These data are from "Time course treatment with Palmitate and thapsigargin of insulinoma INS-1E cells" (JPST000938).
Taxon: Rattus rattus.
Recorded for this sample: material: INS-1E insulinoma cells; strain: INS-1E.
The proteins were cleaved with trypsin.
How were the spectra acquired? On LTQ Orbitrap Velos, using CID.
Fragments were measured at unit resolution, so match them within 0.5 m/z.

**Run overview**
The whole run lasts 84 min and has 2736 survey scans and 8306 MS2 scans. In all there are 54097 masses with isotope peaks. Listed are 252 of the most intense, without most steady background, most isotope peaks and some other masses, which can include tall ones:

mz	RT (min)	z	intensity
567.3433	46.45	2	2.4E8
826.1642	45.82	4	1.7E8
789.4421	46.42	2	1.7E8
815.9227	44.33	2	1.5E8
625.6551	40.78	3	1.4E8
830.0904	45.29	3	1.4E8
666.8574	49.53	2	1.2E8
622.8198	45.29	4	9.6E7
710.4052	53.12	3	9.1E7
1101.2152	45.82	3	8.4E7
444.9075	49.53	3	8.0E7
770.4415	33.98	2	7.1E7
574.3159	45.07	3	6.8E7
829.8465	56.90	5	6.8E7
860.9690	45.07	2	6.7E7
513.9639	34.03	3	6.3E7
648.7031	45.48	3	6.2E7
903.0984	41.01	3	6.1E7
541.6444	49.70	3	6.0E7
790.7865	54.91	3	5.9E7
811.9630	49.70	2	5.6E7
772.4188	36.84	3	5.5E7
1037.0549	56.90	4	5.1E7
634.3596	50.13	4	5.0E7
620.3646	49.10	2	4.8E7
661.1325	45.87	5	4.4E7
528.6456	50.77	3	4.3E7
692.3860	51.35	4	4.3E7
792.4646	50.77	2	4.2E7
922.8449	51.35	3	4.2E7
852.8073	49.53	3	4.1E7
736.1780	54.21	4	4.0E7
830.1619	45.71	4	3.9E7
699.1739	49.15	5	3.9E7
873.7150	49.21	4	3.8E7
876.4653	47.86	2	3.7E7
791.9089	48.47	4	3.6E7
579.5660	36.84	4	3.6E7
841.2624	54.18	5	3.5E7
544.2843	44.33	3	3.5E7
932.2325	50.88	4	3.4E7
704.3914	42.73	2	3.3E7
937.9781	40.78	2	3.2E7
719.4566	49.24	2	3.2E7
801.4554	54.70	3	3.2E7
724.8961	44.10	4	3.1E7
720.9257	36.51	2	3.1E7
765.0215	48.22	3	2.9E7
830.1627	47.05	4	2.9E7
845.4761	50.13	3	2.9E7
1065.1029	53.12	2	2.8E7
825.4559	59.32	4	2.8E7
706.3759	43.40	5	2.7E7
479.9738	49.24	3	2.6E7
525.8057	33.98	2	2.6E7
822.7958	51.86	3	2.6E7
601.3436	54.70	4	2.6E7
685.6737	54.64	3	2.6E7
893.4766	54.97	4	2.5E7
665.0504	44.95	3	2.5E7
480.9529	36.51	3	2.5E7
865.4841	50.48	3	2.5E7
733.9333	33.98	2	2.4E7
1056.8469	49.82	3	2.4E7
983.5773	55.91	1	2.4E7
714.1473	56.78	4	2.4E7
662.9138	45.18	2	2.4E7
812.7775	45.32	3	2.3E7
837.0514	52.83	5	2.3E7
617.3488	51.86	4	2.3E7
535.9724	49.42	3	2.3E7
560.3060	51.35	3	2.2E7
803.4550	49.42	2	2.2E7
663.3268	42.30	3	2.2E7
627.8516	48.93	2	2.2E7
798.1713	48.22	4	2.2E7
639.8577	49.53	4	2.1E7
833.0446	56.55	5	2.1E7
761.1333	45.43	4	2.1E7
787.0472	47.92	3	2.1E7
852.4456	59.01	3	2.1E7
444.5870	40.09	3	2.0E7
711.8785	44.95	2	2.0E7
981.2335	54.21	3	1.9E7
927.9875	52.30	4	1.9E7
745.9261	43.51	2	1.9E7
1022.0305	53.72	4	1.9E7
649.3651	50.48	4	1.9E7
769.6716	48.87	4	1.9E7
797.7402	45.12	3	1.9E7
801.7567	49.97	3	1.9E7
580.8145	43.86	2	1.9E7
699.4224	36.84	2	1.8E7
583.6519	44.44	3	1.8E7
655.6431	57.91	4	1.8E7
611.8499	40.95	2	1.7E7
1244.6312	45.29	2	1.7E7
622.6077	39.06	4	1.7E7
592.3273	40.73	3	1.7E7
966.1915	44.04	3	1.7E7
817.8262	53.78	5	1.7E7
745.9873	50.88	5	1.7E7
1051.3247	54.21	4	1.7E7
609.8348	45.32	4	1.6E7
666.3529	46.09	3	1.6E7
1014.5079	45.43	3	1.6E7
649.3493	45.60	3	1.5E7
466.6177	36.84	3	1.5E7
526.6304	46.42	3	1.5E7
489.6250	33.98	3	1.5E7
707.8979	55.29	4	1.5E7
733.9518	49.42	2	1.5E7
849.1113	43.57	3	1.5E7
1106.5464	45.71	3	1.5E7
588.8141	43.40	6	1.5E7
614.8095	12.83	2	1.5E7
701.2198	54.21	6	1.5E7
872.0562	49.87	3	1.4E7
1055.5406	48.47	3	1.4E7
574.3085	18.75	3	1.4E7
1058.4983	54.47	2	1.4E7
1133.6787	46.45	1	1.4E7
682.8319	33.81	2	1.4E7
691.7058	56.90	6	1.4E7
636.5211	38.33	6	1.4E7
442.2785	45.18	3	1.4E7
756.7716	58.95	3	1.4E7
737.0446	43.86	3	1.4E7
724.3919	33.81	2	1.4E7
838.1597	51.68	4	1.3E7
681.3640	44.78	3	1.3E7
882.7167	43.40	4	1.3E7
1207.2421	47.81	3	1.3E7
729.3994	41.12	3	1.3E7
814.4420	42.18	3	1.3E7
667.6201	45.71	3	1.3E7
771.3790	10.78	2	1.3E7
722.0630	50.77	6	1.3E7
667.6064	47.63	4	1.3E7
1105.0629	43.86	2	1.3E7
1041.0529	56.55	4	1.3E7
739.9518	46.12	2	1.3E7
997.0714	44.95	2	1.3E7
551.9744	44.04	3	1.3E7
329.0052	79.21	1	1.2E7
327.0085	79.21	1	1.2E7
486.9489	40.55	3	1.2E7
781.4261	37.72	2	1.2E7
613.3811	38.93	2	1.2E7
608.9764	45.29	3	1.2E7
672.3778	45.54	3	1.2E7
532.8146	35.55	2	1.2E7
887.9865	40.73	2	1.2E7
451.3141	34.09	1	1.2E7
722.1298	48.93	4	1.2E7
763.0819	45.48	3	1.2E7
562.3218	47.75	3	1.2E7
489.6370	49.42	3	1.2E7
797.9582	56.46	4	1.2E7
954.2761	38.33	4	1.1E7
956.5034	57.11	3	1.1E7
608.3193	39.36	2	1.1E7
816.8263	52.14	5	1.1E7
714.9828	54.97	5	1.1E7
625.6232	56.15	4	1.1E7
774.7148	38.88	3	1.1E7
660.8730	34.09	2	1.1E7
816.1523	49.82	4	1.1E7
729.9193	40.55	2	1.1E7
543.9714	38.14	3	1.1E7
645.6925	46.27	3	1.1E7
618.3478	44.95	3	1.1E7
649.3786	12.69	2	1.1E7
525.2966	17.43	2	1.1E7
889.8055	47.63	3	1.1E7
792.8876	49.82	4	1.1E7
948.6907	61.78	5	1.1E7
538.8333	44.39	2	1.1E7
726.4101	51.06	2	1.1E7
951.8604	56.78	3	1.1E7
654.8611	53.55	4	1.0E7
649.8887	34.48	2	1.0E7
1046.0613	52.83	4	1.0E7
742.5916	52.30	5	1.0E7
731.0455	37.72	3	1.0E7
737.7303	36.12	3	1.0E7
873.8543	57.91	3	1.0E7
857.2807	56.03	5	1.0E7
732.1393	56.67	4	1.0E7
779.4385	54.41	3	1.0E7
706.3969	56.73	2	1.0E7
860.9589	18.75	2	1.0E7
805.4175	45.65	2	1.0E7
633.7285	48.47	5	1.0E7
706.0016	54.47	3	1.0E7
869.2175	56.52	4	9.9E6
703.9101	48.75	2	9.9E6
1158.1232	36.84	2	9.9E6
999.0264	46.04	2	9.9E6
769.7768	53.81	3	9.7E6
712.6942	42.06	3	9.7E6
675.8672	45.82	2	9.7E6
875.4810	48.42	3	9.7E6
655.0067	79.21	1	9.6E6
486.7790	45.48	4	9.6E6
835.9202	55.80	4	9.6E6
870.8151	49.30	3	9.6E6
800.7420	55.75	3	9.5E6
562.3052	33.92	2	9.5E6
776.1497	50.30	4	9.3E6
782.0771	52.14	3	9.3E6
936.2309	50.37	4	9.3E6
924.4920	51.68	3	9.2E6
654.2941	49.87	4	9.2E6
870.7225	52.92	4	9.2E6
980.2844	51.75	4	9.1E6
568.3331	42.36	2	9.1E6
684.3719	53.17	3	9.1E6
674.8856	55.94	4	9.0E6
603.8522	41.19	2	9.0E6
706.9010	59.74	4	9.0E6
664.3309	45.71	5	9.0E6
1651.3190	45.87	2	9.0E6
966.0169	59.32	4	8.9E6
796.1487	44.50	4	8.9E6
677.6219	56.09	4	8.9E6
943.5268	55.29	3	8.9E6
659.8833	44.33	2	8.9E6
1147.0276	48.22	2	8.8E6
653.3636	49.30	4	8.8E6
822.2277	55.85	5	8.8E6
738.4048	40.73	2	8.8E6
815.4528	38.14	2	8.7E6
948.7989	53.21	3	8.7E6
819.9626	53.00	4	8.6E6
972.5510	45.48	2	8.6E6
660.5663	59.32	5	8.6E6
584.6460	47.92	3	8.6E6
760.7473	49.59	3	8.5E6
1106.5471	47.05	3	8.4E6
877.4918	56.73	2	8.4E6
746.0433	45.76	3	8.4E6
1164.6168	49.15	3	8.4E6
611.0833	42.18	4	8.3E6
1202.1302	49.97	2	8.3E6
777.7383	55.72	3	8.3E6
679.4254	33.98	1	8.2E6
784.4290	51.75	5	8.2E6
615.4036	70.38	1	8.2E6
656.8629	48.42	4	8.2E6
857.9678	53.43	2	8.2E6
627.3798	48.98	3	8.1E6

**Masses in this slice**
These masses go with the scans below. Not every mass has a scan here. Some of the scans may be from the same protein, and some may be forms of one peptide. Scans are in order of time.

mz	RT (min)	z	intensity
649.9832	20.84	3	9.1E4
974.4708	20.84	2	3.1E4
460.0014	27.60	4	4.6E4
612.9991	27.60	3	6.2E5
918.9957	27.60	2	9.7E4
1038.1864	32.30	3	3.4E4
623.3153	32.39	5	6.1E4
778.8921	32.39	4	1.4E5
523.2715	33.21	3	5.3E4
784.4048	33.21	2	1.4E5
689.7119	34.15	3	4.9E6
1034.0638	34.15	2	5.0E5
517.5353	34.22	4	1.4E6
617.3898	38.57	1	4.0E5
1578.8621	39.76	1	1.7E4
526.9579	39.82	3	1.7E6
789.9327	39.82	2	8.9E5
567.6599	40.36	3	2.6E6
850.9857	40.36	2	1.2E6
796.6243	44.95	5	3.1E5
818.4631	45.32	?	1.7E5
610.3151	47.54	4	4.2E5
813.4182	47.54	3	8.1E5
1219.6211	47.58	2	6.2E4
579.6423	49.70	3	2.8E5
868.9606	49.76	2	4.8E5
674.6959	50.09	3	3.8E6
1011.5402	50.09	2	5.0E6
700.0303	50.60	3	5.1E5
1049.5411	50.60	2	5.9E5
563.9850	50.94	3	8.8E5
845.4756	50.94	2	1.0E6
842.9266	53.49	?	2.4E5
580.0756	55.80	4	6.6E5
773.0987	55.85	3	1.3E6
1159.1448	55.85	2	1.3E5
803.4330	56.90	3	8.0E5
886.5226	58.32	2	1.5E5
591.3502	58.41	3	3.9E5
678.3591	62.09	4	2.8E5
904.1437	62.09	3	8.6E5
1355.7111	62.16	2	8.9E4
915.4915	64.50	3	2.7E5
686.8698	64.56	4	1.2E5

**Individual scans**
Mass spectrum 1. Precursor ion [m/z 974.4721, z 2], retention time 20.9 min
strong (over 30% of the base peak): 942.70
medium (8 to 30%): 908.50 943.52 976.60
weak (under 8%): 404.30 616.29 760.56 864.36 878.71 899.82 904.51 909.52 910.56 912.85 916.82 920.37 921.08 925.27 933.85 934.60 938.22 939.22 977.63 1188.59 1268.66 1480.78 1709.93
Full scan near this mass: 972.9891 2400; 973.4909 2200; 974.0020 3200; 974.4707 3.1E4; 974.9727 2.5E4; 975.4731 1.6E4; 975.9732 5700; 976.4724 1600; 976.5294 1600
Annotation:
  404.30 y3+ +TQR
  760.56 b4+
  976.60 b6+ +TD
  1268.66 b8+ +YE
  977.63 b6+ iso1
Proposed sequence: [iTRAQ8plex]-RVAETDYEM[Oxidation]ETQR
Confidence: fairly confident

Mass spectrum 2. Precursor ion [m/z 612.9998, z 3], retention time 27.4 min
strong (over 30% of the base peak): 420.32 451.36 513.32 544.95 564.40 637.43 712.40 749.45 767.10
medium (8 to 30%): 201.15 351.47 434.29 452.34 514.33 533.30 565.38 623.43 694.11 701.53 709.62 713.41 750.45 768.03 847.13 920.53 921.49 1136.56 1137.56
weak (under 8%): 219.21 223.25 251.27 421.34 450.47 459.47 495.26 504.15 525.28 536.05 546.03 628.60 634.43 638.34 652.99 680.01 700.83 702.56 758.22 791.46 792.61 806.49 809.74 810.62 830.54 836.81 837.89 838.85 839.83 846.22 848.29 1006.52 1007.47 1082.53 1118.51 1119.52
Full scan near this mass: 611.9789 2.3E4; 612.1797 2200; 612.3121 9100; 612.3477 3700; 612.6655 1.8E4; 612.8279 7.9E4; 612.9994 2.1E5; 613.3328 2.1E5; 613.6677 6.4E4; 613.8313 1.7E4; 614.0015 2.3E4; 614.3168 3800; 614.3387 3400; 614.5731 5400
Annotation:
  451.36 y1+ +K[iTRAQ8plex]
  564.40 y2+ +L
  701.53 y3+ +H
  351.47 y3++
  830.54 y4+ +E
  459.47 y5++ +S
  544.95 y7++ +GN
  652.99 y9++ +TD
  709.62 y10++ +I
  420.32 b1+ +[iTRAQ8plex]-D
  533.30 b2+ +I
  634.43 b3+ +T
  749.45 b4+ +D
  806.49 b5+ +G
  920.53 b6+ +N
  1007.47 b7+ +S
  1136.56 b8+ +E
  637.43 b9++ +H
  694.11 b10++ +L
  434.29 y1-NH3+
  495.26 b7-H2O++
  1119.52 b8-NH3+
  421.34 b1+ iso1
  452.34 y1+ iso1
  565.38 y2+ iso1
  702.56 y3+ iso1
  750.45 b4+ iso1
  921.49 b6+ iso1
  1137.56 b8+ iso1
Proposed sequence: [iTRAQ8plex]-DITDGNSEHLK[iTRAQ8plex]
Confidence: confident

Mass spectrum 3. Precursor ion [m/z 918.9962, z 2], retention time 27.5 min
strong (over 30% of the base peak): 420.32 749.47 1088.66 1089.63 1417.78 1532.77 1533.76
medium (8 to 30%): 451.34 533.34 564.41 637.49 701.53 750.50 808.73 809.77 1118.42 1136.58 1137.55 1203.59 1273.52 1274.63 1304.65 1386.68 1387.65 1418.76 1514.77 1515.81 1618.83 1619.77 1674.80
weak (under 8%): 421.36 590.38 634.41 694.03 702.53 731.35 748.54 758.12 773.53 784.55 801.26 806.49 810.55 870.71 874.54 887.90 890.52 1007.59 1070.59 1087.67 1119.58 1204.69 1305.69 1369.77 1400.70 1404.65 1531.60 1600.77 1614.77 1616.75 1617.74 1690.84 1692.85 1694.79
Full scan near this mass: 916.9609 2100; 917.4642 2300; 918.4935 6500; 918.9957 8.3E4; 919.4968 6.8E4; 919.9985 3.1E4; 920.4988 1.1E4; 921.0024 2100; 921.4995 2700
The same neutral mass as scan 2, in a different charge state and at about the same time. The peaks in common include that scan's b4+, b5+, b7+, b8+, b9++, y1+, y2+ and y3+.
Annotation:
  451.34 y1+ +K[iTRAQ8plex]
  564.41 y2+ +L
  701.53 y3+ +H
  1088.66 y7+
  1203.59 y8+ +D
  1304.65 y9+ +T
  1417.78 y10+ +I
  420.32 b1+ +[iTRAQ8plex]-D
  533.34 b2+ +I
  634.41 b3+ +T
  749.47 b4+ +D
  806.49 b5+ +G
  1007.59 b7+ +NS
  1136.58 b8+ +E
  1273.52 b9+ +H
  637.49 b9++
  1386.68 b10+ +L
  1070.59 y7-H2O+
  1400.70 y10-NH3+
  731.35 b4-H2O+
  1118.42 b8-H2O+
  1369.77 b10-NH3+
  421.36 b1+ iso1
  702.53 y3+ iso1
  750.50 b4+ iso1
  1089.63 y7+ iso1
  1137.55 b8+ iso1
  1204.69 y8+ iso1
  1274.63 b9+ iso1
  1305.69 y9+ iso1
  1387.65 b10+ iso1
  1418.76 y10+ iso1
Proposed sequence: [iTRAQ8plex]-DITDGNSEHLK[iTRAQ8plex]
Confidence: confident

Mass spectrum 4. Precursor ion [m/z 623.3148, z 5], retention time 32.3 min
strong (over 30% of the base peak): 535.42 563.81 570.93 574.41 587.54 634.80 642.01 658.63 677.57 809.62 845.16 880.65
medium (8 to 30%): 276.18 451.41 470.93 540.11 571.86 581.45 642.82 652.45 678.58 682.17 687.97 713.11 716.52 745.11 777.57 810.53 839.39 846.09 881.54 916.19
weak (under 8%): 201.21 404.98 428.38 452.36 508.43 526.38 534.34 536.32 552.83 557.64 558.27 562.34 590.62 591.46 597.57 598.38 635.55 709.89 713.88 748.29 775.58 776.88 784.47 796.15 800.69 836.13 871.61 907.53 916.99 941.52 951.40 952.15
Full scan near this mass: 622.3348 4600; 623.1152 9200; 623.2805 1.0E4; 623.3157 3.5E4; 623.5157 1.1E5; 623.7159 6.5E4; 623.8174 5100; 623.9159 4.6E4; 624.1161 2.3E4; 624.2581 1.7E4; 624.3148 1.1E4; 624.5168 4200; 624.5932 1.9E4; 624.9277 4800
Annotation:
  451.41 y1+ +K[iTRAQ8plex]
  598.38 y2+ +M[Oxidation]
  784.47 y4+ +GE
  470.93 y5++ +R
  535.42 y6++ +E
  570.93 y7++ +A
  642.01 y9++ +AA
  677.57 y10++ +A
  713.11 y11++ +A
  652.45 b8++
  687.97 b9++ +A
  716.52 b10++ +G
  745.11 b11++ +G
  809.62 b12++ +E
  845.16 b13++ +A
  880.65 b14++ +A
  916.19 b15++ +A
  951.40 b16++ +A
  839.39 b22+++
  452.36 y1+ iso1
Proposed sequence: [iTRAQ8plex]-AEQQQREEAGGEAAAAAAERGEM[Oxidation]K[iTRAQ8plex]
Confidence: confident

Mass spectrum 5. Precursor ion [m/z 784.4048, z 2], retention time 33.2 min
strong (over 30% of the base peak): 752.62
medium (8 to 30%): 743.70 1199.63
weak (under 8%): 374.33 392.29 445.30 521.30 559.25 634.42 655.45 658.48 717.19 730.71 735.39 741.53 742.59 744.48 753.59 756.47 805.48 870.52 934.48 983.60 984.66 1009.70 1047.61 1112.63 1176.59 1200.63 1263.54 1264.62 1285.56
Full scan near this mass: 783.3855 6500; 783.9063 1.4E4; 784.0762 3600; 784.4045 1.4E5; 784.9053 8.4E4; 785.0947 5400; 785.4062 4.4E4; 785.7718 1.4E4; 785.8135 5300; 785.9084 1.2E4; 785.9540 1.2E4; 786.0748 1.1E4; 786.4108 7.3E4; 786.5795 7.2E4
Annotation:
  445.30 y4+
  559.25 y5+ +N
  392.29 b1+ +[iTRAQ8plex]-S
  521.30 b2+ +E
  634.42 b3+ +L
Proposed sequence: [iTRAQ8plex]-SELEM[Oxidation]VNGNVR
Confidence: fairly confident

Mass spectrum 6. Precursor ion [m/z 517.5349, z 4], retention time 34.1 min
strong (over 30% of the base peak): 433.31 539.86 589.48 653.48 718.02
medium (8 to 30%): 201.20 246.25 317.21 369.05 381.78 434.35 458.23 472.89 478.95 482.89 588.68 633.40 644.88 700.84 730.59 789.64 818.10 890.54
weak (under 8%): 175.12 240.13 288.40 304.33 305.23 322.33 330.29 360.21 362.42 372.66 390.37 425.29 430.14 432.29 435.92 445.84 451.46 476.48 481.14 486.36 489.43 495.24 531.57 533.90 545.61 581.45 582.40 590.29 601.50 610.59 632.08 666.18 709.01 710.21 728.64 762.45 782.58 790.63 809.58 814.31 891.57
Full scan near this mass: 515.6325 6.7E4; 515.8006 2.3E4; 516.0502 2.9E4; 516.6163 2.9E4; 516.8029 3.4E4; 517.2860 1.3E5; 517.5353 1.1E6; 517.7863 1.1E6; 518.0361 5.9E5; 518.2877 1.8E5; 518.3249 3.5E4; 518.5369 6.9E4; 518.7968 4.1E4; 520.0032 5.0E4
Annotation:
  175.12 y1+ +R
  304.33 y2+ +E
  369.05 y3++ +K[iTRAQ8plex]
  482.89 y5++ +DL
  539.86 y6++ +N
  589.48 y7++ +V
  653.48 y8++ +Q
  718.02 y9++ +E
  782.58 y10++ +E
  818.10 y11++ +A
  433.31 b1+ +[iTRAQ8plex]-Q
  633.40 b3+ +AE
  317.21 b3++
  762.45 b4+ +E
  381.78 b4++
  890.54 b5+ +Q
  434.35 b1+ iso1
  891.57 b5+ iso1
Proposed sequence: [iTRAQ8plex]-QAEEQVNDLK[iTRAQ8plex]ER
Confidence: confident

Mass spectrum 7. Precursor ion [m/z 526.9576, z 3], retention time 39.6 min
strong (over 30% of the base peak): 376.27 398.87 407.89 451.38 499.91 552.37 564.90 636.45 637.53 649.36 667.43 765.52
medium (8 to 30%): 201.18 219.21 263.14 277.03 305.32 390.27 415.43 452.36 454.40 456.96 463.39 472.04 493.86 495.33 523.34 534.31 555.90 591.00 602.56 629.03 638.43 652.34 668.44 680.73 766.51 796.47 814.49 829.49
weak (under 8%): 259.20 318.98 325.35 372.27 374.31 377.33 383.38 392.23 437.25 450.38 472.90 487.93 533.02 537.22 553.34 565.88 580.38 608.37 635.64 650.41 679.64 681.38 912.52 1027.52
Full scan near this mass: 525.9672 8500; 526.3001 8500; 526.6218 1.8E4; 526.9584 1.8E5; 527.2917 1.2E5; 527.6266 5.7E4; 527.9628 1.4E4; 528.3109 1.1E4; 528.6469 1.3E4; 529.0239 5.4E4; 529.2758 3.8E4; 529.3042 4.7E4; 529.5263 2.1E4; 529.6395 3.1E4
Annotation:
  451.38 y1+ +K[iTRAQ8plex]
  552.37 y2+ +T
  667.43 y3+ +D
  814.49 y4+ +M[Oxidation]
  407.89 y4++
  602.56 y7++ +FLE
  376.27 b1+ +[iTRAQ8plex]-A
  523.34 b2+ +F
  636.45 b3+ +L
  765.52 b4+ +E
  383.38 b4++
  912.52 b5+ +M[Oxidation]
  456.96 b5++
  1027.52 b6+ +D
  564.90 b7++ +T
  534.31 y2-H2O+
  796.47 y4-H2O+
  398.87 y4-H2O++
  463.39 y5-H2O++
  374.31 b4-H2O++
  555.90 b7-H2O++
  495.33 a2+
  608.37 a3+
  377.33 b1+ iso1
  452.36 y1+ iso1
  553.34 y2+ iso1
  668.44 y3+ iso1
  766.51 b4+ iso1
Proposed sequence: [iTRAQ8plex]-AFLEM[Oxidation]DTK[iTRAQ8plex]
Confidence: confident

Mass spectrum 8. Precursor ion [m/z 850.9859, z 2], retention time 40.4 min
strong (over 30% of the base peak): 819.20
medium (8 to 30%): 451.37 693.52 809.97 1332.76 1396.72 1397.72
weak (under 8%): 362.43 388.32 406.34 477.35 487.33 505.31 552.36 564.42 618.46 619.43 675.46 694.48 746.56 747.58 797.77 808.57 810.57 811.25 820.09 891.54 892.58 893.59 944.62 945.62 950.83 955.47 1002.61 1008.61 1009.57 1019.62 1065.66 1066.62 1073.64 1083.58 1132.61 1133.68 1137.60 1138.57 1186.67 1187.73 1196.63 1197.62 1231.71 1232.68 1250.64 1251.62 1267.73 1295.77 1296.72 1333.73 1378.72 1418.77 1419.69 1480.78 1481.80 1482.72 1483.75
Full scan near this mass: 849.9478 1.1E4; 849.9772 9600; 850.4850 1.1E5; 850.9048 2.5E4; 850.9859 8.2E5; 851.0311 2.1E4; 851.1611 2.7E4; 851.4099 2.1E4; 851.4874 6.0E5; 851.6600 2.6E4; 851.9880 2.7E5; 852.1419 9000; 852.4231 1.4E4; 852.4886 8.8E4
Annotation:
  451.37 y1+ +K[iTRAQ8plex]
  564.42 y2+ +L
  693.52 y3+ +E
  808.57 y4+ +D
  955.47 y5+ +M[Oxidation]
  1083.58 y6+ +Q
  1196.63 y7+ +L
  1295.77 y8+ +V
  406.34 b1+ +[iTRAQ8plex]-T
  505.31 b2+ +V
  618.46 b3+ +L
  746.56 b4+ +Q
  893.59 b5+ +M[Oxidation]
  1008.61 b6+ +D
  1137.60 b7+ +E
  1250.64 b8+ +L
  675.46 y3-H2O+
  1066.62 y6-NH3+
  487.33 b2-H2O+
  477.35 a2+
  619.43 b3+ iso1
  694.48 y3+ iso1
  747.58 b4+ iso1
  1009.57 b6+ iso1
  1138.57 b7+ iso1
  1197.62 y7+ iso1
  1251.62 b8+ iso1
  1296.72 y8+ iso1
Proposed sequence: [iTRAQ8plex]-TVLQM[Oxidation]DELK[iTRAQ8plex]
Confidence: confident

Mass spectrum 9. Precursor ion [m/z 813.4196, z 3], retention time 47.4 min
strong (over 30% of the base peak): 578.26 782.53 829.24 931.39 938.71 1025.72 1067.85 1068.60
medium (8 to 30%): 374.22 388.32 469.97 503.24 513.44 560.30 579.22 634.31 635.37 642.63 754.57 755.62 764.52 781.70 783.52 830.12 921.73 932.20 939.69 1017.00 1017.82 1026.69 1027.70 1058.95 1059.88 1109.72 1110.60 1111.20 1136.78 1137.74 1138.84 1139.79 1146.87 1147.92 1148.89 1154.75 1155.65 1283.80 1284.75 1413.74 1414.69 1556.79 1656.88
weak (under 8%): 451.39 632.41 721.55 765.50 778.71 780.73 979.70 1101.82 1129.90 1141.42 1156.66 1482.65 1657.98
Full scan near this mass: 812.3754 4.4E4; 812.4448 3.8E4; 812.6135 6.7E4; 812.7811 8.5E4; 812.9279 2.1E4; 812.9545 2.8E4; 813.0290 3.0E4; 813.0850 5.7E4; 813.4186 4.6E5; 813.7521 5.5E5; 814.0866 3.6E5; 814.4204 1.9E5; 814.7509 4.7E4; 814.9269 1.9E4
Annotation:
  754.57 y3+ +K[iTRAQ8plex]FR
  938.71 y5+ +PS
  469.97 y5++
  1025.72 y6+ +S
  513.44 y6++
  1154.75 y7+ +E
  1283.80 y8+ +E
  642.63 y8++
  780.73 y10++ +FE
  1656.88 y11+ +P
  829.24 y11++
  931.39 y13++ +GF
  1017.00 y15++ +GD
  635.37 b4+
  782.53 b5+ +F
  1155.65 b8+ +PFE
  1284.75 b9+ +E
  1413.74 b10+ +E
  1058.95 b14++
  1136.78 y7-H2O+
  979.70 y14-H2O++
  560.30 b3-H2O+
  764.52 b5-H2O+
  578.26 b8++ or b3+
  1137.74 y7-NH3+ or b8-H2O+
  755.62 y3+ iso1
  765.50 b5-H2O+ iso1
  783.52 b5+ iso1
  939.69 y5+ iso1
  1156.66 b8+ iso1
  1414.69 b10+ iso1
  1657.98 y11+ iso1
Proposed sequence: [iTRAQ8plex]-TGDGFPFEEESPSK[iTRAQ8plex]FR
Confidence: confident

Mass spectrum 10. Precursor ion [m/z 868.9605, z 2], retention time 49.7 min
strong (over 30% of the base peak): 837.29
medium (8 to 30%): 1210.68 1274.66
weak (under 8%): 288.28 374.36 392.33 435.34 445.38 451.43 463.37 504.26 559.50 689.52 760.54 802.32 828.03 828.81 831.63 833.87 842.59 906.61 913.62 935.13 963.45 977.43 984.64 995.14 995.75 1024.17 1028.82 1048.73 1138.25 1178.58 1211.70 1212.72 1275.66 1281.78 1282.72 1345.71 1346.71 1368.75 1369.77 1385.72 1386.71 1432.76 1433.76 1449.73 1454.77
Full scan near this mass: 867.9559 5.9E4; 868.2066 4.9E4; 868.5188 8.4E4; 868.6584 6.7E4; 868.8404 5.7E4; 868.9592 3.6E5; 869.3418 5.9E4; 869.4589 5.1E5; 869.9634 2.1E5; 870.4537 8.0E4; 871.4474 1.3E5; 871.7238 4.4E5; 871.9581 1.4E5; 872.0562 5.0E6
Annotation:
  1048.73 y10+
  1274.66 y12+ +PE
  1345.71 y13+ +A
  392.33 b1+ +[iTRAQ8plex]-S
  463.37 b2+ +A
  831.63 b6+
  445.38 b2-H2O+
  1432.76 b12-NH3+
  1275.66 y12+ iso1
  1346.71 y13+ iso1
  1433.76 b12-NH3+ iso1
Proposed sequence: [iTRAQ8plex]-SAPEAASM[Oxidation]LAAELR
Confidence: fairly confident

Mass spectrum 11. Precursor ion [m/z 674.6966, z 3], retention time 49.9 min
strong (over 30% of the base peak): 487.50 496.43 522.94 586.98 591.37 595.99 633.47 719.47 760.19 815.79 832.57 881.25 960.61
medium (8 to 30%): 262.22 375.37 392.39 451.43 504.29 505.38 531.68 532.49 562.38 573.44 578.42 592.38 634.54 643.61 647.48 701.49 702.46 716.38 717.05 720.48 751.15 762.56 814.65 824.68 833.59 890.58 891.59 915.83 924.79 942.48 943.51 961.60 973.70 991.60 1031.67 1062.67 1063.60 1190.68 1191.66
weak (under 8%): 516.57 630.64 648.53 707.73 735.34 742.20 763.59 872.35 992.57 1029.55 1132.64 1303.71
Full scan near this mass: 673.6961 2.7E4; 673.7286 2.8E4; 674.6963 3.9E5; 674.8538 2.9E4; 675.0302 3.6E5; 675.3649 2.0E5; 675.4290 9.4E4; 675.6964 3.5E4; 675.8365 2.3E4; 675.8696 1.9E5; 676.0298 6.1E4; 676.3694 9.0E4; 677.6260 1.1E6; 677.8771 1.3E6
Annotation:
  262.22 y2+ +SR
  375.37 y3+ +L
  504.29 y4+ +E
  591.37 y5+ +S
  719.47 y6+ +Q
  832.57 y7+ +L
  960.61 y8+ +Q
  1031.67 y9+ +A
  516.57 y9++
  1132.64 y10+ +T
  392.39 b1+ +[iTRAQ8plex]-S
  633.47 b3+ +LQ
  762.56 b4+ +E
  890.58 b5+ +Q
  991.60 b6+ +T
  496.43 b6++
  1062.67 b7+ +A
  1190.68 b8+ +Q
  595.99 b8++
  1303.71 b9+ +L
  716.38 b10++ +Q
  760.19 b11++ +S
  824.68 b12++ +E
  881.25 b13++ +L
  924.79 b14++ +S
  573.44 y5-H2O+
  701.49 y6-H2O+
  943.51 y8-NH3+
  973.70 b6-H2O+
  522.94 b7-H2O++
  586.98 b8-H2O++
  643.61 b9-H2O++
  707.73 b10-H2O++
  751.15 b11-H2O++ or y13-NH3++
  815.79 y14++ or b12-H2O++
  592.38 y5+ iso1
  634.54 b3+ iso1
  720.48 y6+ iso1
  763.59 b4+ iso1
  833.59 y7+ iso1
  891.59 b5+ iso1
  961.60 y8+ iso1
  992.57 b6+ iso1
  1063.60 b7+ iso1
  1191.66 b8+ iso1
Proposed sequence: [iTRAQ8plex]-SLQEQTAQLQSELSR
Confidence: confident

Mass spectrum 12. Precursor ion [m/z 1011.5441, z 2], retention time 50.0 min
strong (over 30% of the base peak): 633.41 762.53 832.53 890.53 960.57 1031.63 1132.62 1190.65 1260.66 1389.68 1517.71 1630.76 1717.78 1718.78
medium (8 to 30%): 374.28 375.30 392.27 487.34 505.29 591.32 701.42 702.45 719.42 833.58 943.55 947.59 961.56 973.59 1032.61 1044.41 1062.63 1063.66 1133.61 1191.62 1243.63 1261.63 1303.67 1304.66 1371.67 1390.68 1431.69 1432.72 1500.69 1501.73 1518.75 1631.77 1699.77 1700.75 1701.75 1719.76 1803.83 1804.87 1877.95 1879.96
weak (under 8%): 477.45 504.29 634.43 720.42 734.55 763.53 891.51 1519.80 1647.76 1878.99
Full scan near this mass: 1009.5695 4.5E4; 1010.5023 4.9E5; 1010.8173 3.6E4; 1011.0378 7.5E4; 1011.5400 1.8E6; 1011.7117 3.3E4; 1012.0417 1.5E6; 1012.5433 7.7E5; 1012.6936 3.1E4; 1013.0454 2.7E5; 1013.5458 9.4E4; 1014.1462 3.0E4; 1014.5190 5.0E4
Same neutral mass as scan 11, at another charge and at about the same time. The peaks in common include that scan's y3+, y4+, y5+, y6+, y7+, y8+, y9+ and y10+.
Annotation:
  375.30 y3+ +LSR
  504.29 y4+ +E
  591.32 y5+ +S
  719.42 y6+ +Q
  832.53 y7+ +L
  960.57 y8+ +Q
  1031.63 y9+ +A
  1132.62 y10+ +T
  1260.66 y11+ +Q
  1389.68 y12+ +E
  1517.71 y13+ +Q
  1630.76 y14+ +L
  392.27 b1+ +[iTRAQ8plex]-S
  505.29 b2+ +L
  633.41 b3+ +Q
  762.53 b4+ +E
  890.53 b5+ +Q
  1062.63 b7+ +TA
  1190.65 b8+ +Q
  1303.67 b9+ +L
  1431.69 b10+ +Q
  1647.76 b12+ +SE
  701.42 y6-H2O+
  943.55 y8-NH3+
  1243.63 y11-NH3+
  1371.67 y12-H2O+
  487.34 b2-H2O+
  973.59 b6-H2O+
  477.45 a2+
  734.55 a4+
  1500.69 y13-NH3+ or b11-H2O+
  634.43 b3+ iso1
  720.42 y6+ iso1
  763.53 b4+ iso1
  833.58 y7+ iso1
  891.51 b5+ iso1
  961.56 y8+ iso1
  1032.61 y9+ iso1
  1063.66 b7+ iso1
  1133.61 y10+ iso1
  1191.62 b8+ iso1
  1261.63 y11+ iso1
  1304.66 b9+ iso1
  1390.68 y12+ iso1
  1432.72 b10+ iso1
  1631.77 y14+ iso1
Proposed sequence: [iTRAQ8plex]-SLQEQTAQLQSELSR
Confidence: confident

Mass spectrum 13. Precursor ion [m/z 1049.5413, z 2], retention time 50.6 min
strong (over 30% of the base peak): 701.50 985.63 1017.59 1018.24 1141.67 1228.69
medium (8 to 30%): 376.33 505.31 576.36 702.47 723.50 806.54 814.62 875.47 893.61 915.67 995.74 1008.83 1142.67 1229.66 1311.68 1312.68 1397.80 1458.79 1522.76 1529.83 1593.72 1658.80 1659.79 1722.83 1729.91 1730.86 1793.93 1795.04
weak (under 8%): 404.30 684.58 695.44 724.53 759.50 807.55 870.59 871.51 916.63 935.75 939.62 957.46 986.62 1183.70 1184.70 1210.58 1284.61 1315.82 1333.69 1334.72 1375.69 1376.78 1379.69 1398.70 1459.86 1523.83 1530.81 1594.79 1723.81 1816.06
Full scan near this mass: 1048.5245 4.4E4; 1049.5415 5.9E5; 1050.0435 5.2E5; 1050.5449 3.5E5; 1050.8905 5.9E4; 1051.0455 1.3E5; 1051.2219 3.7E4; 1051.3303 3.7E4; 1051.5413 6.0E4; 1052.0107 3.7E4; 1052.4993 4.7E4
Annotation:
  404.30 y4+
  701.50 y7+ +PSL
  814.62 y8+ +L
  915.67 y9+ +T
  1141.67 y11+ +PE
  1228.69 y12+ +S
  1375.69 y13+ +M[Oxidation]
  1522.76 y14+ +F
  1593.72 y15+ +A
  1722.83 y16+ +E
  376.33 b1+ +[iTRAQ8plex]-A
  505.31 b2+ +E
  576.36 b3+ +A
  723.50 b4+ +F
  870.59 b5+ +M[Oxidation]
  957.46 b6+ +S
  1183.70 b8+ +PE
  1284.61 b9+ +T
  1397.80 b10+ +L
  684.58 y7-NH3+
  1210.58 y12-H2O+
  939.62 b6-H2O+
  1379.69 b10-H2O+
  695.44 a4+
  702.47 y7+ iso1
  724.53 b4+ iso1
  871.51 b5+ iso1
  916.63 y9+ iso1
  1142.67 y11+ iso1
  1184.70 b8+ iso1
  1229.66 y12+ iso1
  1376.78 y13+ iso1
  1398.70 b10+ iso1
  1523.83 y14+ iso1
  1594.79 y15+ iso1
  1723.81 y16+ iso1
Proposed sequence: [iTRAQ8plex]-AEAFM[Oxidation]SPETLPSLGTAR
Confidence: confident

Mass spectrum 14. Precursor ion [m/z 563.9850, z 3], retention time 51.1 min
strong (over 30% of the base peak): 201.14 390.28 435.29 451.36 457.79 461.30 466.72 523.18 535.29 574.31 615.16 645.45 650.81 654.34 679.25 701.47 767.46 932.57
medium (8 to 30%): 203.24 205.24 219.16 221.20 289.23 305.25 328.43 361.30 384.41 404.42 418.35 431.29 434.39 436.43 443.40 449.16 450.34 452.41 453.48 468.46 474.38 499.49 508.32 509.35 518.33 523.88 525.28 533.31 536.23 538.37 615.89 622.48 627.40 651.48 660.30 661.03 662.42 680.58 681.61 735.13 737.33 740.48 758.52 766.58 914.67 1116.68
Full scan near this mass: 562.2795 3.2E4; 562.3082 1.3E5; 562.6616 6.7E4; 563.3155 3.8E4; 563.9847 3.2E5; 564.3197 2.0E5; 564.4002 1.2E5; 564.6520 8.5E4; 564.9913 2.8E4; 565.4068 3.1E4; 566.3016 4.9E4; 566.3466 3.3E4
Annotation:
  289.23 y2+ +NR
  390.28 y3+ +T
  461.30 y4+ +A
  574.31 y5+ +L
  645.45 y6+ +A
  758.52 y7+ +L
  434.39 b1+ +[iTRAQ8plex]-E
  533.31 b2+ +V
  662.42 b3+ +E
  932.57 b6+ +AQA
  466.72 b6++
  523.18 b7++ +L
  1116.68 b8+ +A
  650.81 b10++ +LA
  701.47 b11++ +T
  627.40 y6-H2O+
  740.48 y7-H2O+
  457.79 b6-H2O++
Proposed sequence: [iTRAQ8plex]-EVEAQALALATNR
Confidence: confident

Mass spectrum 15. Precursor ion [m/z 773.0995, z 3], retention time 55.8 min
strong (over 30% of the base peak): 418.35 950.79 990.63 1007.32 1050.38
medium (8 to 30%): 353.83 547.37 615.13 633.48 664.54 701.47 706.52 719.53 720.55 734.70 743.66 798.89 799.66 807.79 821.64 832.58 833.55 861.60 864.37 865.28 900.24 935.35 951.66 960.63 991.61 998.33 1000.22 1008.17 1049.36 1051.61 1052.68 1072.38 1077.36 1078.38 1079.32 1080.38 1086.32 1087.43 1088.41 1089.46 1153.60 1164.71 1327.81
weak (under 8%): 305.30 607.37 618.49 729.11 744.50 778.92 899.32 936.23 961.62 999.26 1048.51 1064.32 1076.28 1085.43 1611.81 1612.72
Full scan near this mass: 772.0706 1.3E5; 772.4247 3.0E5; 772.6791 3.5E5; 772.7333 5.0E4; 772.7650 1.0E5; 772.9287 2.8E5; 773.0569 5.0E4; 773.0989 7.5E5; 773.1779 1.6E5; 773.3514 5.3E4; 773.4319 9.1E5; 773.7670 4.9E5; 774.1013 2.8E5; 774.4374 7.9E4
Annotation:
  607.37 y2+ +K[iTRAQ8plex]R
  706.52 y3+ +V
  353.83 y3++
  821.64 y4+ +D
  1051.61 y6+ +TE
  1164.71 y7+ +L
  1327.81 y8+ +Y
  664.54 y8++
  729.11 y9++ +E
  778.92 y10++ +V
  950.79 y13++ +SQE
  418.35 b1+ +[iTRAQ8plex]-L
  633.48 b3+ +SQ
  861.60 b5+ +EV
  990.63 b6+ +E
  1153.60 b7+ +Y
  1611.81 b11+
  1072.38 b13++ +VK[iTRAQ8plex]
  833.55 a5+
  991.61 b6+ iso1
  1052.68 y6+ iso1
  1612.72 b11+ iso1
Proposed sequence: [iTRAQ8plex]-LSQEVEYLTEDVK[iTRAQ8plex]R
Confidence: confident

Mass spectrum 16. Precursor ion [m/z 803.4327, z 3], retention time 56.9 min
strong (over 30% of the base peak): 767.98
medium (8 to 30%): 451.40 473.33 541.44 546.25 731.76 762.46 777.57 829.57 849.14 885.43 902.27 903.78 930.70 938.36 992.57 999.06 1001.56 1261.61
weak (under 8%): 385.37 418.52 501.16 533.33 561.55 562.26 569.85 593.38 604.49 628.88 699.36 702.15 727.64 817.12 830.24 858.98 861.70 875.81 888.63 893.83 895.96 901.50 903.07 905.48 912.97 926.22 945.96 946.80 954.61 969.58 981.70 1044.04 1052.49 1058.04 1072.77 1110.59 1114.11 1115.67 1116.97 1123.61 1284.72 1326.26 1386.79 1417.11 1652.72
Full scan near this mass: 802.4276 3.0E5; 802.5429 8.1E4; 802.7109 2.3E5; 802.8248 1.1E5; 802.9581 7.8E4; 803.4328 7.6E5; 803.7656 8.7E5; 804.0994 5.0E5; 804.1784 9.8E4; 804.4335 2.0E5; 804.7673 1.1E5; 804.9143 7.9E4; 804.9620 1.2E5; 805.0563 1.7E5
Annotation: -
Proposed sequence: no confident match

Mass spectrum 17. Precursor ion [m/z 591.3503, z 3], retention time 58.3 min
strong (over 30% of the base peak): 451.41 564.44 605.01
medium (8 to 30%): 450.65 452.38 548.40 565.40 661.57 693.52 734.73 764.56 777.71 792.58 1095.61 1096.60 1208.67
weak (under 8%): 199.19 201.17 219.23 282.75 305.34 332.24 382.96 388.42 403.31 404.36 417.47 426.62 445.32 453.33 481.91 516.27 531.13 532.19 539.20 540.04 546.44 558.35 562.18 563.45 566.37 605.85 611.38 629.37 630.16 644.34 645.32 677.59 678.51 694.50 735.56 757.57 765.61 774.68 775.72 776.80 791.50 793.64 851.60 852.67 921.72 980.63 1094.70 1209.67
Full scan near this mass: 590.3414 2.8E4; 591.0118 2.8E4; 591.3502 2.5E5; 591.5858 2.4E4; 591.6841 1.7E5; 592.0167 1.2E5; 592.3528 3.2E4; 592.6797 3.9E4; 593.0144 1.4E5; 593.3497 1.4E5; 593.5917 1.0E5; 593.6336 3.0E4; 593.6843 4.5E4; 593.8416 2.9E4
Annotation:
  451.41 y1+ +K[iTRAQ8plex]
  564.44 y2+ +L
  677.59 y3+ +L
  792.58 y4+ +D
  693.52 b3+ +[iTRAQ8plex]-FIQ
  764.56 b4+ +A
  851.60 b5+ +S
  980.63 b6+ +E
  1095.61 b7+ +D
  548.40 b7++
  1208.67 b8+ +L
  661.57 b9++ +L
  417.47 b5-H2O++
  481.91 b6-H2O++
  678.51 y3+ iso1
  694.50 b3+ iso1
  765.61 b4+ iso1
  793.64 y4+ iso1
  852.67 b5+ iso1
  1096.60 b7+ iso1
  1209.67 b8+ iso1
Proposed sequence: [iTRAQ8plex]-FIQASEDLLK[iTRAQ8plex]
Confidence: confident

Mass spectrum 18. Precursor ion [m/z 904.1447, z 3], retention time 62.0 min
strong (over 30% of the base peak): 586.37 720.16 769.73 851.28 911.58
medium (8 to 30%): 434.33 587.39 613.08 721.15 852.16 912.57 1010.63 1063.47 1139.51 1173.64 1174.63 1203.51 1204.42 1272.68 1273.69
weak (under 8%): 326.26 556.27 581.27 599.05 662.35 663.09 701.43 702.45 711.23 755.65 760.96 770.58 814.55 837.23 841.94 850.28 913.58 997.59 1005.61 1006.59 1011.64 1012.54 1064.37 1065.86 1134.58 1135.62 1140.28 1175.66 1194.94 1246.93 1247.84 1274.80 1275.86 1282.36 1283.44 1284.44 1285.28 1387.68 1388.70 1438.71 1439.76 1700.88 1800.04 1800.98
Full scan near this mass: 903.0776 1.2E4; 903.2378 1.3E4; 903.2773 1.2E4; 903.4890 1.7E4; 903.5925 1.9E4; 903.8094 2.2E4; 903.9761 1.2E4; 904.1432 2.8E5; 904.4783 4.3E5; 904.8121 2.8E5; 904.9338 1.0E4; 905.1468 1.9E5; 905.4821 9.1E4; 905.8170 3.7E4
Annotation:
  586.37 y4+
  701.43 y5+ +D
  814.55 y6+ +L
  911.58 y7+ +P
  1010.63 y8+ +V
  1173.64 y9+ +Y
  1272.68 y10+ +V
  1387.68 y11+ +D
  1065.86 y18++
  1139.51 y19++ +F
  434.33 b1+ +[iTRAQ8plex]-E
  581.27 b2+ +F
  556.27 b7++
  613.08 b8++ +I
  662.35 b9++ +V
  1438.71 b10+ +D
  720.16 b10++
  769.73 b11++ +V
  1700.88 b12+ +Y
  851.28 b12++
  1800.04 b13+ +V
  1005.61 b15++ +PL
  1063.47 b16++ +D
  997.59 b6-NH3+
  587.39 y4+ iso1
  702.45 y5+ iso1
  912.57 y7+ iso1
  1011.64 y8+ iso1
  1174.63 y9+ iso1
  1273.69 y10+ iso1
  1388.70 y11+ iso1
  1439.76 b10+ iso1
  1800.98 b13+ iso1
Proposed sequence: [iTRAQ8plex]-EFGRYGPIVDVYVPLDFYTR
Confidence: confident

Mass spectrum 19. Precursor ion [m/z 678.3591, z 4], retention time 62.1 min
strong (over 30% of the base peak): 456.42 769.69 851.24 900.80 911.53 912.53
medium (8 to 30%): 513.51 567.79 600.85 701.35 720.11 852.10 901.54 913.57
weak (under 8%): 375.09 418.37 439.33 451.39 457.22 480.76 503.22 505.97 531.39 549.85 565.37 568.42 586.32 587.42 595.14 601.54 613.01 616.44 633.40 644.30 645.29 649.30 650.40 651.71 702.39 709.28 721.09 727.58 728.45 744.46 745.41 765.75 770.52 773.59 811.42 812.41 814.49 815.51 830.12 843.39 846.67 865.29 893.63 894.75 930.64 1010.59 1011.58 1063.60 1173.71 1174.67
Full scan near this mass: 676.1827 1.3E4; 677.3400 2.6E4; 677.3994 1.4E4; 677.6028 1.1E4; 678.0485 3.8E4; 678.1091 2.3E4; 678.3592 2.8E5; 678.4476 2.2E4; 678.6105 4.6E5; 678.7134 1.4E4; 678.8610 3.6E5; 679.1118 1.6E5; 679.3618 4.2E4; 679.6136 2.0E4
Same neutral mass as scan 18, at another charge and at about the same time. The peaks in common include that scan's b11++, b12++, y4+, y5+, y6+, y7+, y8+ and y9+.
Annotation:
  439.33 y3+ +YTR
  586.32 y4+ +F
  701.35 y5+ +D
  814.49 y6+ +L
  911.53 y7+ +P
  456.42 y7++
  1010.59 y8+ +V
  1173.71 y9+ +Y
  613.01 b8++
  720.11 b10++ +VD
  769.69 b11++ +V
  851.24 b12++ +Y
  900.80 b13++ +V
  568.42 y4-H2O+
  702.39 y5+ iso1
  815.51 y6+ iso1
  912.53 y7+ iso1
  1011.58 y8+ iso1
Proposed sequence: [iTRAQ8plex]-EFGRYGPIVDVYVPLDFYTR
Confidence: fairly confident

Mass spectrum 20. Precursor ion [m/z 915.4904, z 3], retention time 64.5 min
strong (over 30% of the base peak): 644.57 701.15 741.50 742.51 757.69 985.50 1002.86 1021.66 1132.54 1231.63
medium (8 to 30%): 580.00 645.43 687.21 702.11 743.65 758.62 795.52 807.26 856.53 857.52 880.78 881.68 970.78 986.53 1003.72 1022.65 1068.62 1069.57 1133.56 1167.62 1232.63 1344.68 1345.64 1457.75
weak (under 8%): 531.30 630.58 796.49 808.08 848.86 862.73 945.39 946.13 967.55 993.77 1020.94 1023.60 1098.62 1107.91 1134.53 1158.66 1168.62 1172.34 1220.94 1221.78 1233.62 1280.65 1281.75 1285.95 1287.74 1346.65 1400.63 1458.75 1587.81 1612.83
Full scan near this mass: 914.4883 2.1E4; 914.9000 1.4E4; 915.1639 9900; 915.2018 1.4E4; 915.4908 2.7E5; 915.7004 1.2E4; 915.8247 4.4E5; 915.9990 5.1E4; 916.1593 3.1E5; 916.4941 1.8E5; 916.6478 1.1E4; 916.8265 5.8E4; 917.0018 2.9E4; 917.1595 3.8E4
Annotation:
  531.30 y4+
  741.50 y6+ +PI
  856.53 y7+ +D
  985.50 y8+ +E
  1132.54 y9+ +M[Oxidation]
  1231.63 y10+ +V
  1344.68 y11+ +L
  1457.75 y12+ +I
  862.73 y14++ +HE
  795.52 b4+
  1021.66 b6+ +LL
  1158.66 b7+ +H
  580.00 b7++
  1287.74 b8+ +E
  701.15 b9++ +I
  757.69 b10++ +L
  807.26 b11++ +V
  880.78 b12++ +M[Oxidation]
  1002.86 b14++ +ED
  1107.91 b16++ +PI
  1285.95 b19++ +QVE
  967.55 y8-H2O+
  1098.62 b16-H2O++
  644.57 y5+ or b8++
  742.51 y6+ iso1
  796.49 b4+ iso1
  857.52 y7+ iso1
  986.53 y8+ iso1
  1022.65 b6+ iso1
  1133.56 y9+ iso1
  1232.63 y10+ iso1
  1345.64 y11+ iso1
  1458.75 y12+ iso1
Proposed sequence: [iTRAQ8plex]-NTFQLLHEILVM[Oxidation]EDPIQVER
Confidence: confident

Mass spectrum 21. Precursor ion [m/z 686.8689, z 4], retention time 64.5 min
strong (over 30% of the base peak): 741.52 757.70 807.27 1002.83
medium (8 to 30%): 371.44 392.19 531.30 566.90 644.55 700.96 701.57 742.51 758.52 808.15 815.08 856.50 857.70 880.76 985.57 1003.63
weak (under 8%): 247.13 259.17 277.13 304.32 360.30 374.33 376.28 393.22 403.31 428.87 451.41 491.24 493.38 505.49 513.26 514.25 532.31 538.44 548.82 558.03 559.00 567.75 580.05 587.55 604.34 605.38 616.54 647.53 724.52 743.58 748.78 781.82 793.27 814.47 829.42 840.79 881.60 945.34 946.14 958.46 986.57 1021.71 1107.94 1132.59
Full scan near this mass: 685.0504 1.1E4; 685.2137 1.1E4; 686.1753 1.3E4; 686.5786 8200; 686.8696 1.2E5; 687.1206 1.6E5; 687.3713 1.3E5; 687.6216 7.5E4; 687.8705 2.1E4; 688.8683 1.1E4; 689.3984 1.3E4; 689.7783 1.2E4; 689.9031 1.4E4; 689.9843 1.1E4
The same neutral mass as scan 20, in a different charge state and at about the same time. Shared peaks include that scan's b11++, b12++, b14++, y4+, y6+, y7+, y8+ and y9+.
Annotation:
  304.32 y2+ +ER
  403.31 y3+ +V
  531.30 y4+ +Q
  741.52 y6+ +PI
  371.44 y6++
  856.50 y7+ +D
  428.87 y7++
  985.57 y8+ +E
  1132.59 y9+ +M[Oxidation]
  566.90 y9++
  616.54 y10++ +V
  1021.71 b6+
  700.96 b9++ +HEI
  757.70 b10++ +L
  807.27 b11++ +V
  880.76 b12++ +M[Oxidation]
  1002.83 b14++ +ED
  513.26 y4-H2O+
  724.52 y6-NH3+
  644.55 b8++ or y5+
  532.31 y4+ iso1
  742.51 y6+ iso1
  986.57 y8+ iso1
Proposed sequence: [iTRAQ8plex]-NTFQLLHEILVM[Oxidation]EDPIQVER
Confidence: confident

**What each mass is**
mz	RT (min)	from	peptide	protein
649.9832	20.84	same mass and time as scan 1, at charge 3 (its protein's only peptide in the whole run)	[iTRAQ8plex]-RVAETDYEM[Oxidation]ETQR	Nf1 (rests on one peptide)
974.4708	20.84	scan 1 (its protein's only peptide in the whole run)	[iTRAQ8plex]-RVAETDYEM[Oxidation]ETQR	Nf1 (rests on one peptide)
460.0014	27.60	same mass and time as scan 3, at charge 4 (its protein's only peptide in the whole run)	[iTRAQ8plex]-DITDGNSEHLK[iTRAQ8plex]	Lman2 (rests on one peptide)
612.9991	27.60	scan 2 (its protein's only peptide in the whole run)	[iTRAQ8plex]-DITDGNSEHLK[iTRAQ8plex]	Lman2 (rests on one peptide)
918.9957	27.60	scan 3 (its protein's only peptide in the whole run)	[iTRAQ8plex]-DITDGNSEHLK[iTRAQ8plex]	Lman2 (rests on one peptide)
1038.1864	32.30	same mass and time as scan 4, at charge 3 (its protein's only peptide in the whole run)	[iTRAQ8plex]-AEQQQREEAGGEAAAAAAERGEM[Oxidation]K[iTRAQ8plex]	Arid1a (rests on one peptide)
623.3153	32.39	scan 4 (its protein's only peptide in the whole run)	[iTRAQ8plex]-AEQQQREEAGGEAAAAAAERGEM[Oxidation]K[iTRAQ8plex]	Arid1a (rests on one peptide)
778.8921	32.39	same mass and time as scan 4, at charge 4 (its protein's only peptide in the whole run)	[iTRAQ8plex]-AEQQQREEAGGEAAAAAAERGEM[Oxidation]K[iTRAQ8plex]	Arid1a (rests on one peptide)
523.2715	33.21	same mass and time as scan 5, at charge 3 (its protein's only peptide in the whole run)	[iTRAQ8plex]-SELEM[Oxidation]VNGNVR	Tom1 (rests on one peptide)
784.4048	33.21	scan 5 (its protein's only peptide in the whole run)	[iTRAQ8plex]-SELEM[Oxidation]VNGNVR	Tom1 (rests on one peptide)
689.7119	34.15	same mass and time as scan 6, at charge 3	[iTRAQ8plex]-QAEEQVNDLK[iTRAQ8plex]ER	Tpr
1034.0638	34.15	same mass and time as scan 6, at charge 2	[iTRAQ8plex]-QAEEQVNDLK[iTRAQ8plex]ER	Tpr
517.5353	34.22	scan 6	[iTRAQ8plex]-QAEEQVNDLK[iTRAQ8plex]ER	Tpr
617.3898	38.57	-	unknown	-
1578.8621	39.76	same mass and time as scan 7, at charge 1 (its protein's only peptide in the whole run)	[iTRAQ8plex]-AFLEM[Oxidation]DTK[iTRAQ8plex]	Man2a1 (rests on one peptide)
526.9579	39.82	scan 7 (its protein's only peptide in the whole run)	[iTRAQ8plex]-AFLEM[Oxidation]DTK[iTRAQ8plex]	Man2a1 (rests on one peptide)
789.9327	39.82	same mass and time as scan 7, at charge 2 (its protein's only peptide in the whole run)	[iTRAQ8plex]-AFLEM[Oxidation]DTK[iTRAQ8plex]	Man2a1 (rests on one peptide)
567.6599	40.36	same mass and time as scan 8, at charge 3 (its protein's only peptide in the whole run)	[iTRAQ8plex]-TVLQM[Oxidation]DELK[iTRAQ8plex]	Mtrex (rests on one peptide)
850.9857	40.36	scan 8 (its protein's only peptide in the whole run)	[iTRAQ8plex]-TVLQM[Oxidation]DELK[iTRAQ8plex]	Mtrex (rests on one peptide)
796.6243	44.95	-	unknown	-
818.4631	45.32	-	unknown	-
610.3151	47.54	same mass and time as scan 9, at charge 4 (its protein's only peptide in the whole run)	[iTRAQ8plex]-TGDGFPFEEESPSK[iTRAQ8plex]FR	Helb (rests on one peptide)
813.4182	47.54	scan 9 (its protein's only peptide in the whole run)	[iTRAQ8plex]-TGDGFPFEEESPSK[iTRAQ8plex]FR	Helb (rests on one peptide)
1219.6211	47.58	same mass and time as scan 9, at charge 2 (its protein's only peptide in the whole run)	[iTRAQ8plex]-TGDGFPFEEESPSK[iTRAQ8plex]FR	Helb (rests on one peptide)
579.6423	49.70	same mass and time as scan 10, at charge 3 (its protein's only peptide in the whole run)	[iTRAQ8plex]-SAPEAASM[Oxidation]LAAELR	Scarf2 (rests on one peptide)
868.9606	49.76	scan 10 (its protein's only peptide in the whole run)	[iTRAQ8plex]-SAPEAASM[Oxidation]LAAELR	Scarf2 (rests on one peptide)
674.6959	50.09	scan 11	[iTRAQ8plex]-SLQEQTAQLQSELSR	Tpr
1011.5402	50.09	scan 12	[iTRAQ8plex]-SLQEQTAQLQSELSR	Tpr
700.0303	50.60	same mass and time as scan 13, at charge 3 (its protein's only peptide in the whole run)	[iTRAQ8plex]-AEAFM[Oxidation]SPETLPSLGTAR	Rai1 (rests on one peptide)
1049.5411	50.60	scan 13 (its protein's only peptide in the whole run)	[iTRAQ8plex]-AEAFM[Oxidation]SPETLPSLGTAR	Rai1 (rests on one peptide)
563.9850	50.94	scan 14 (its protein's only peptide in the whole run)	[iTRAQ8plex]-EVEAQALALATNR	Nop9 (rests on one peptide)
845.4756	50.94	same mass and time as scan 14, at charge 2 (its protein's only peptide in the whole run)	[iTRAQ8plex]-EVEAQALALATNR	Nop9 (rests on one peptide)
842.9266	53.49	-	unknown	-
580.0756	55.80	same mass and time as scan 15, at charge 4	[iTRAQ8plex]-LSQEVEYLTEDVK[iTRAQ8plex]R	Tpr
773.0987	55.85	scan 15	[iTRAQ8plex]-LSQEVEYLTEDVK[iTRAQ8plex]R	Tpr
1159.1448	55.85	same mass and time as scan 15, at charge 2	[iTRAQ8plex]-LSQEVEYLTEDVK[iTRAQ8plex]R	Tpr
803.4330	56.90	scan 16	unknown	-
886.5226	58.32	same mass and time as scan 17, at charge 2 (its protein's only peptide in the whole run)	[iTRAQ8plex]-FIQASEDLLK[iTRAQ8plex]	Nme1 (rests on one peptide)
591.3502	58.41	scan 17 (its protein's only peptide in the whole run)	[iTRAQ8plex]-FIQASEDLLK[iTRAQ8plex]	Nme1 (rests on one peptide)
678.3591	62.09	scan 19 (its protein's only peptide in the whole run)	[iTRAQ8plex]-EFGRYGPIVDVYVPLDFYTR	Srsf10 (rests on one peptide)
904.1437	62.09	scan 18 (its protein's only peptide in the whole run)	[iTRAQ8plex]-EFGRYGPIVDVYVPLDFYTR	Srsf10 (rests on one peptide)
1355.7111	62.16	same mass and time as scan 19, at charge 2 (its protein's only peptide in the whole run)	[iTRAQ8plex]-EFGRYGPIVDVYVPLDFYTR	Srsf10 (rests on one peptide)
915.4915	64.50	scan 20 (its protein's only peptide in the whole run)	[iTRAQ8plex]-NTFQLLHEILVM[Oxidation]EDPIQVER	Usp24 (rests on one peptide)
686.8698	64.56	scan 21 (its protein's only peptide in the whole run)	[iTRAQ8plex]-NTFQLLHEILVM[Oxidation]EDPIQVER	Usp24 (rests on one peptide)

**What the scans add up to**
- Scans 6, 11, 12 and 15: 3 peptides of Nucleoprotein TPR (Tpr, F1MA98, Rattus norvegicus). These scans cover residues 134-147, 943-954 and 1512-1526 of its 2360 residues.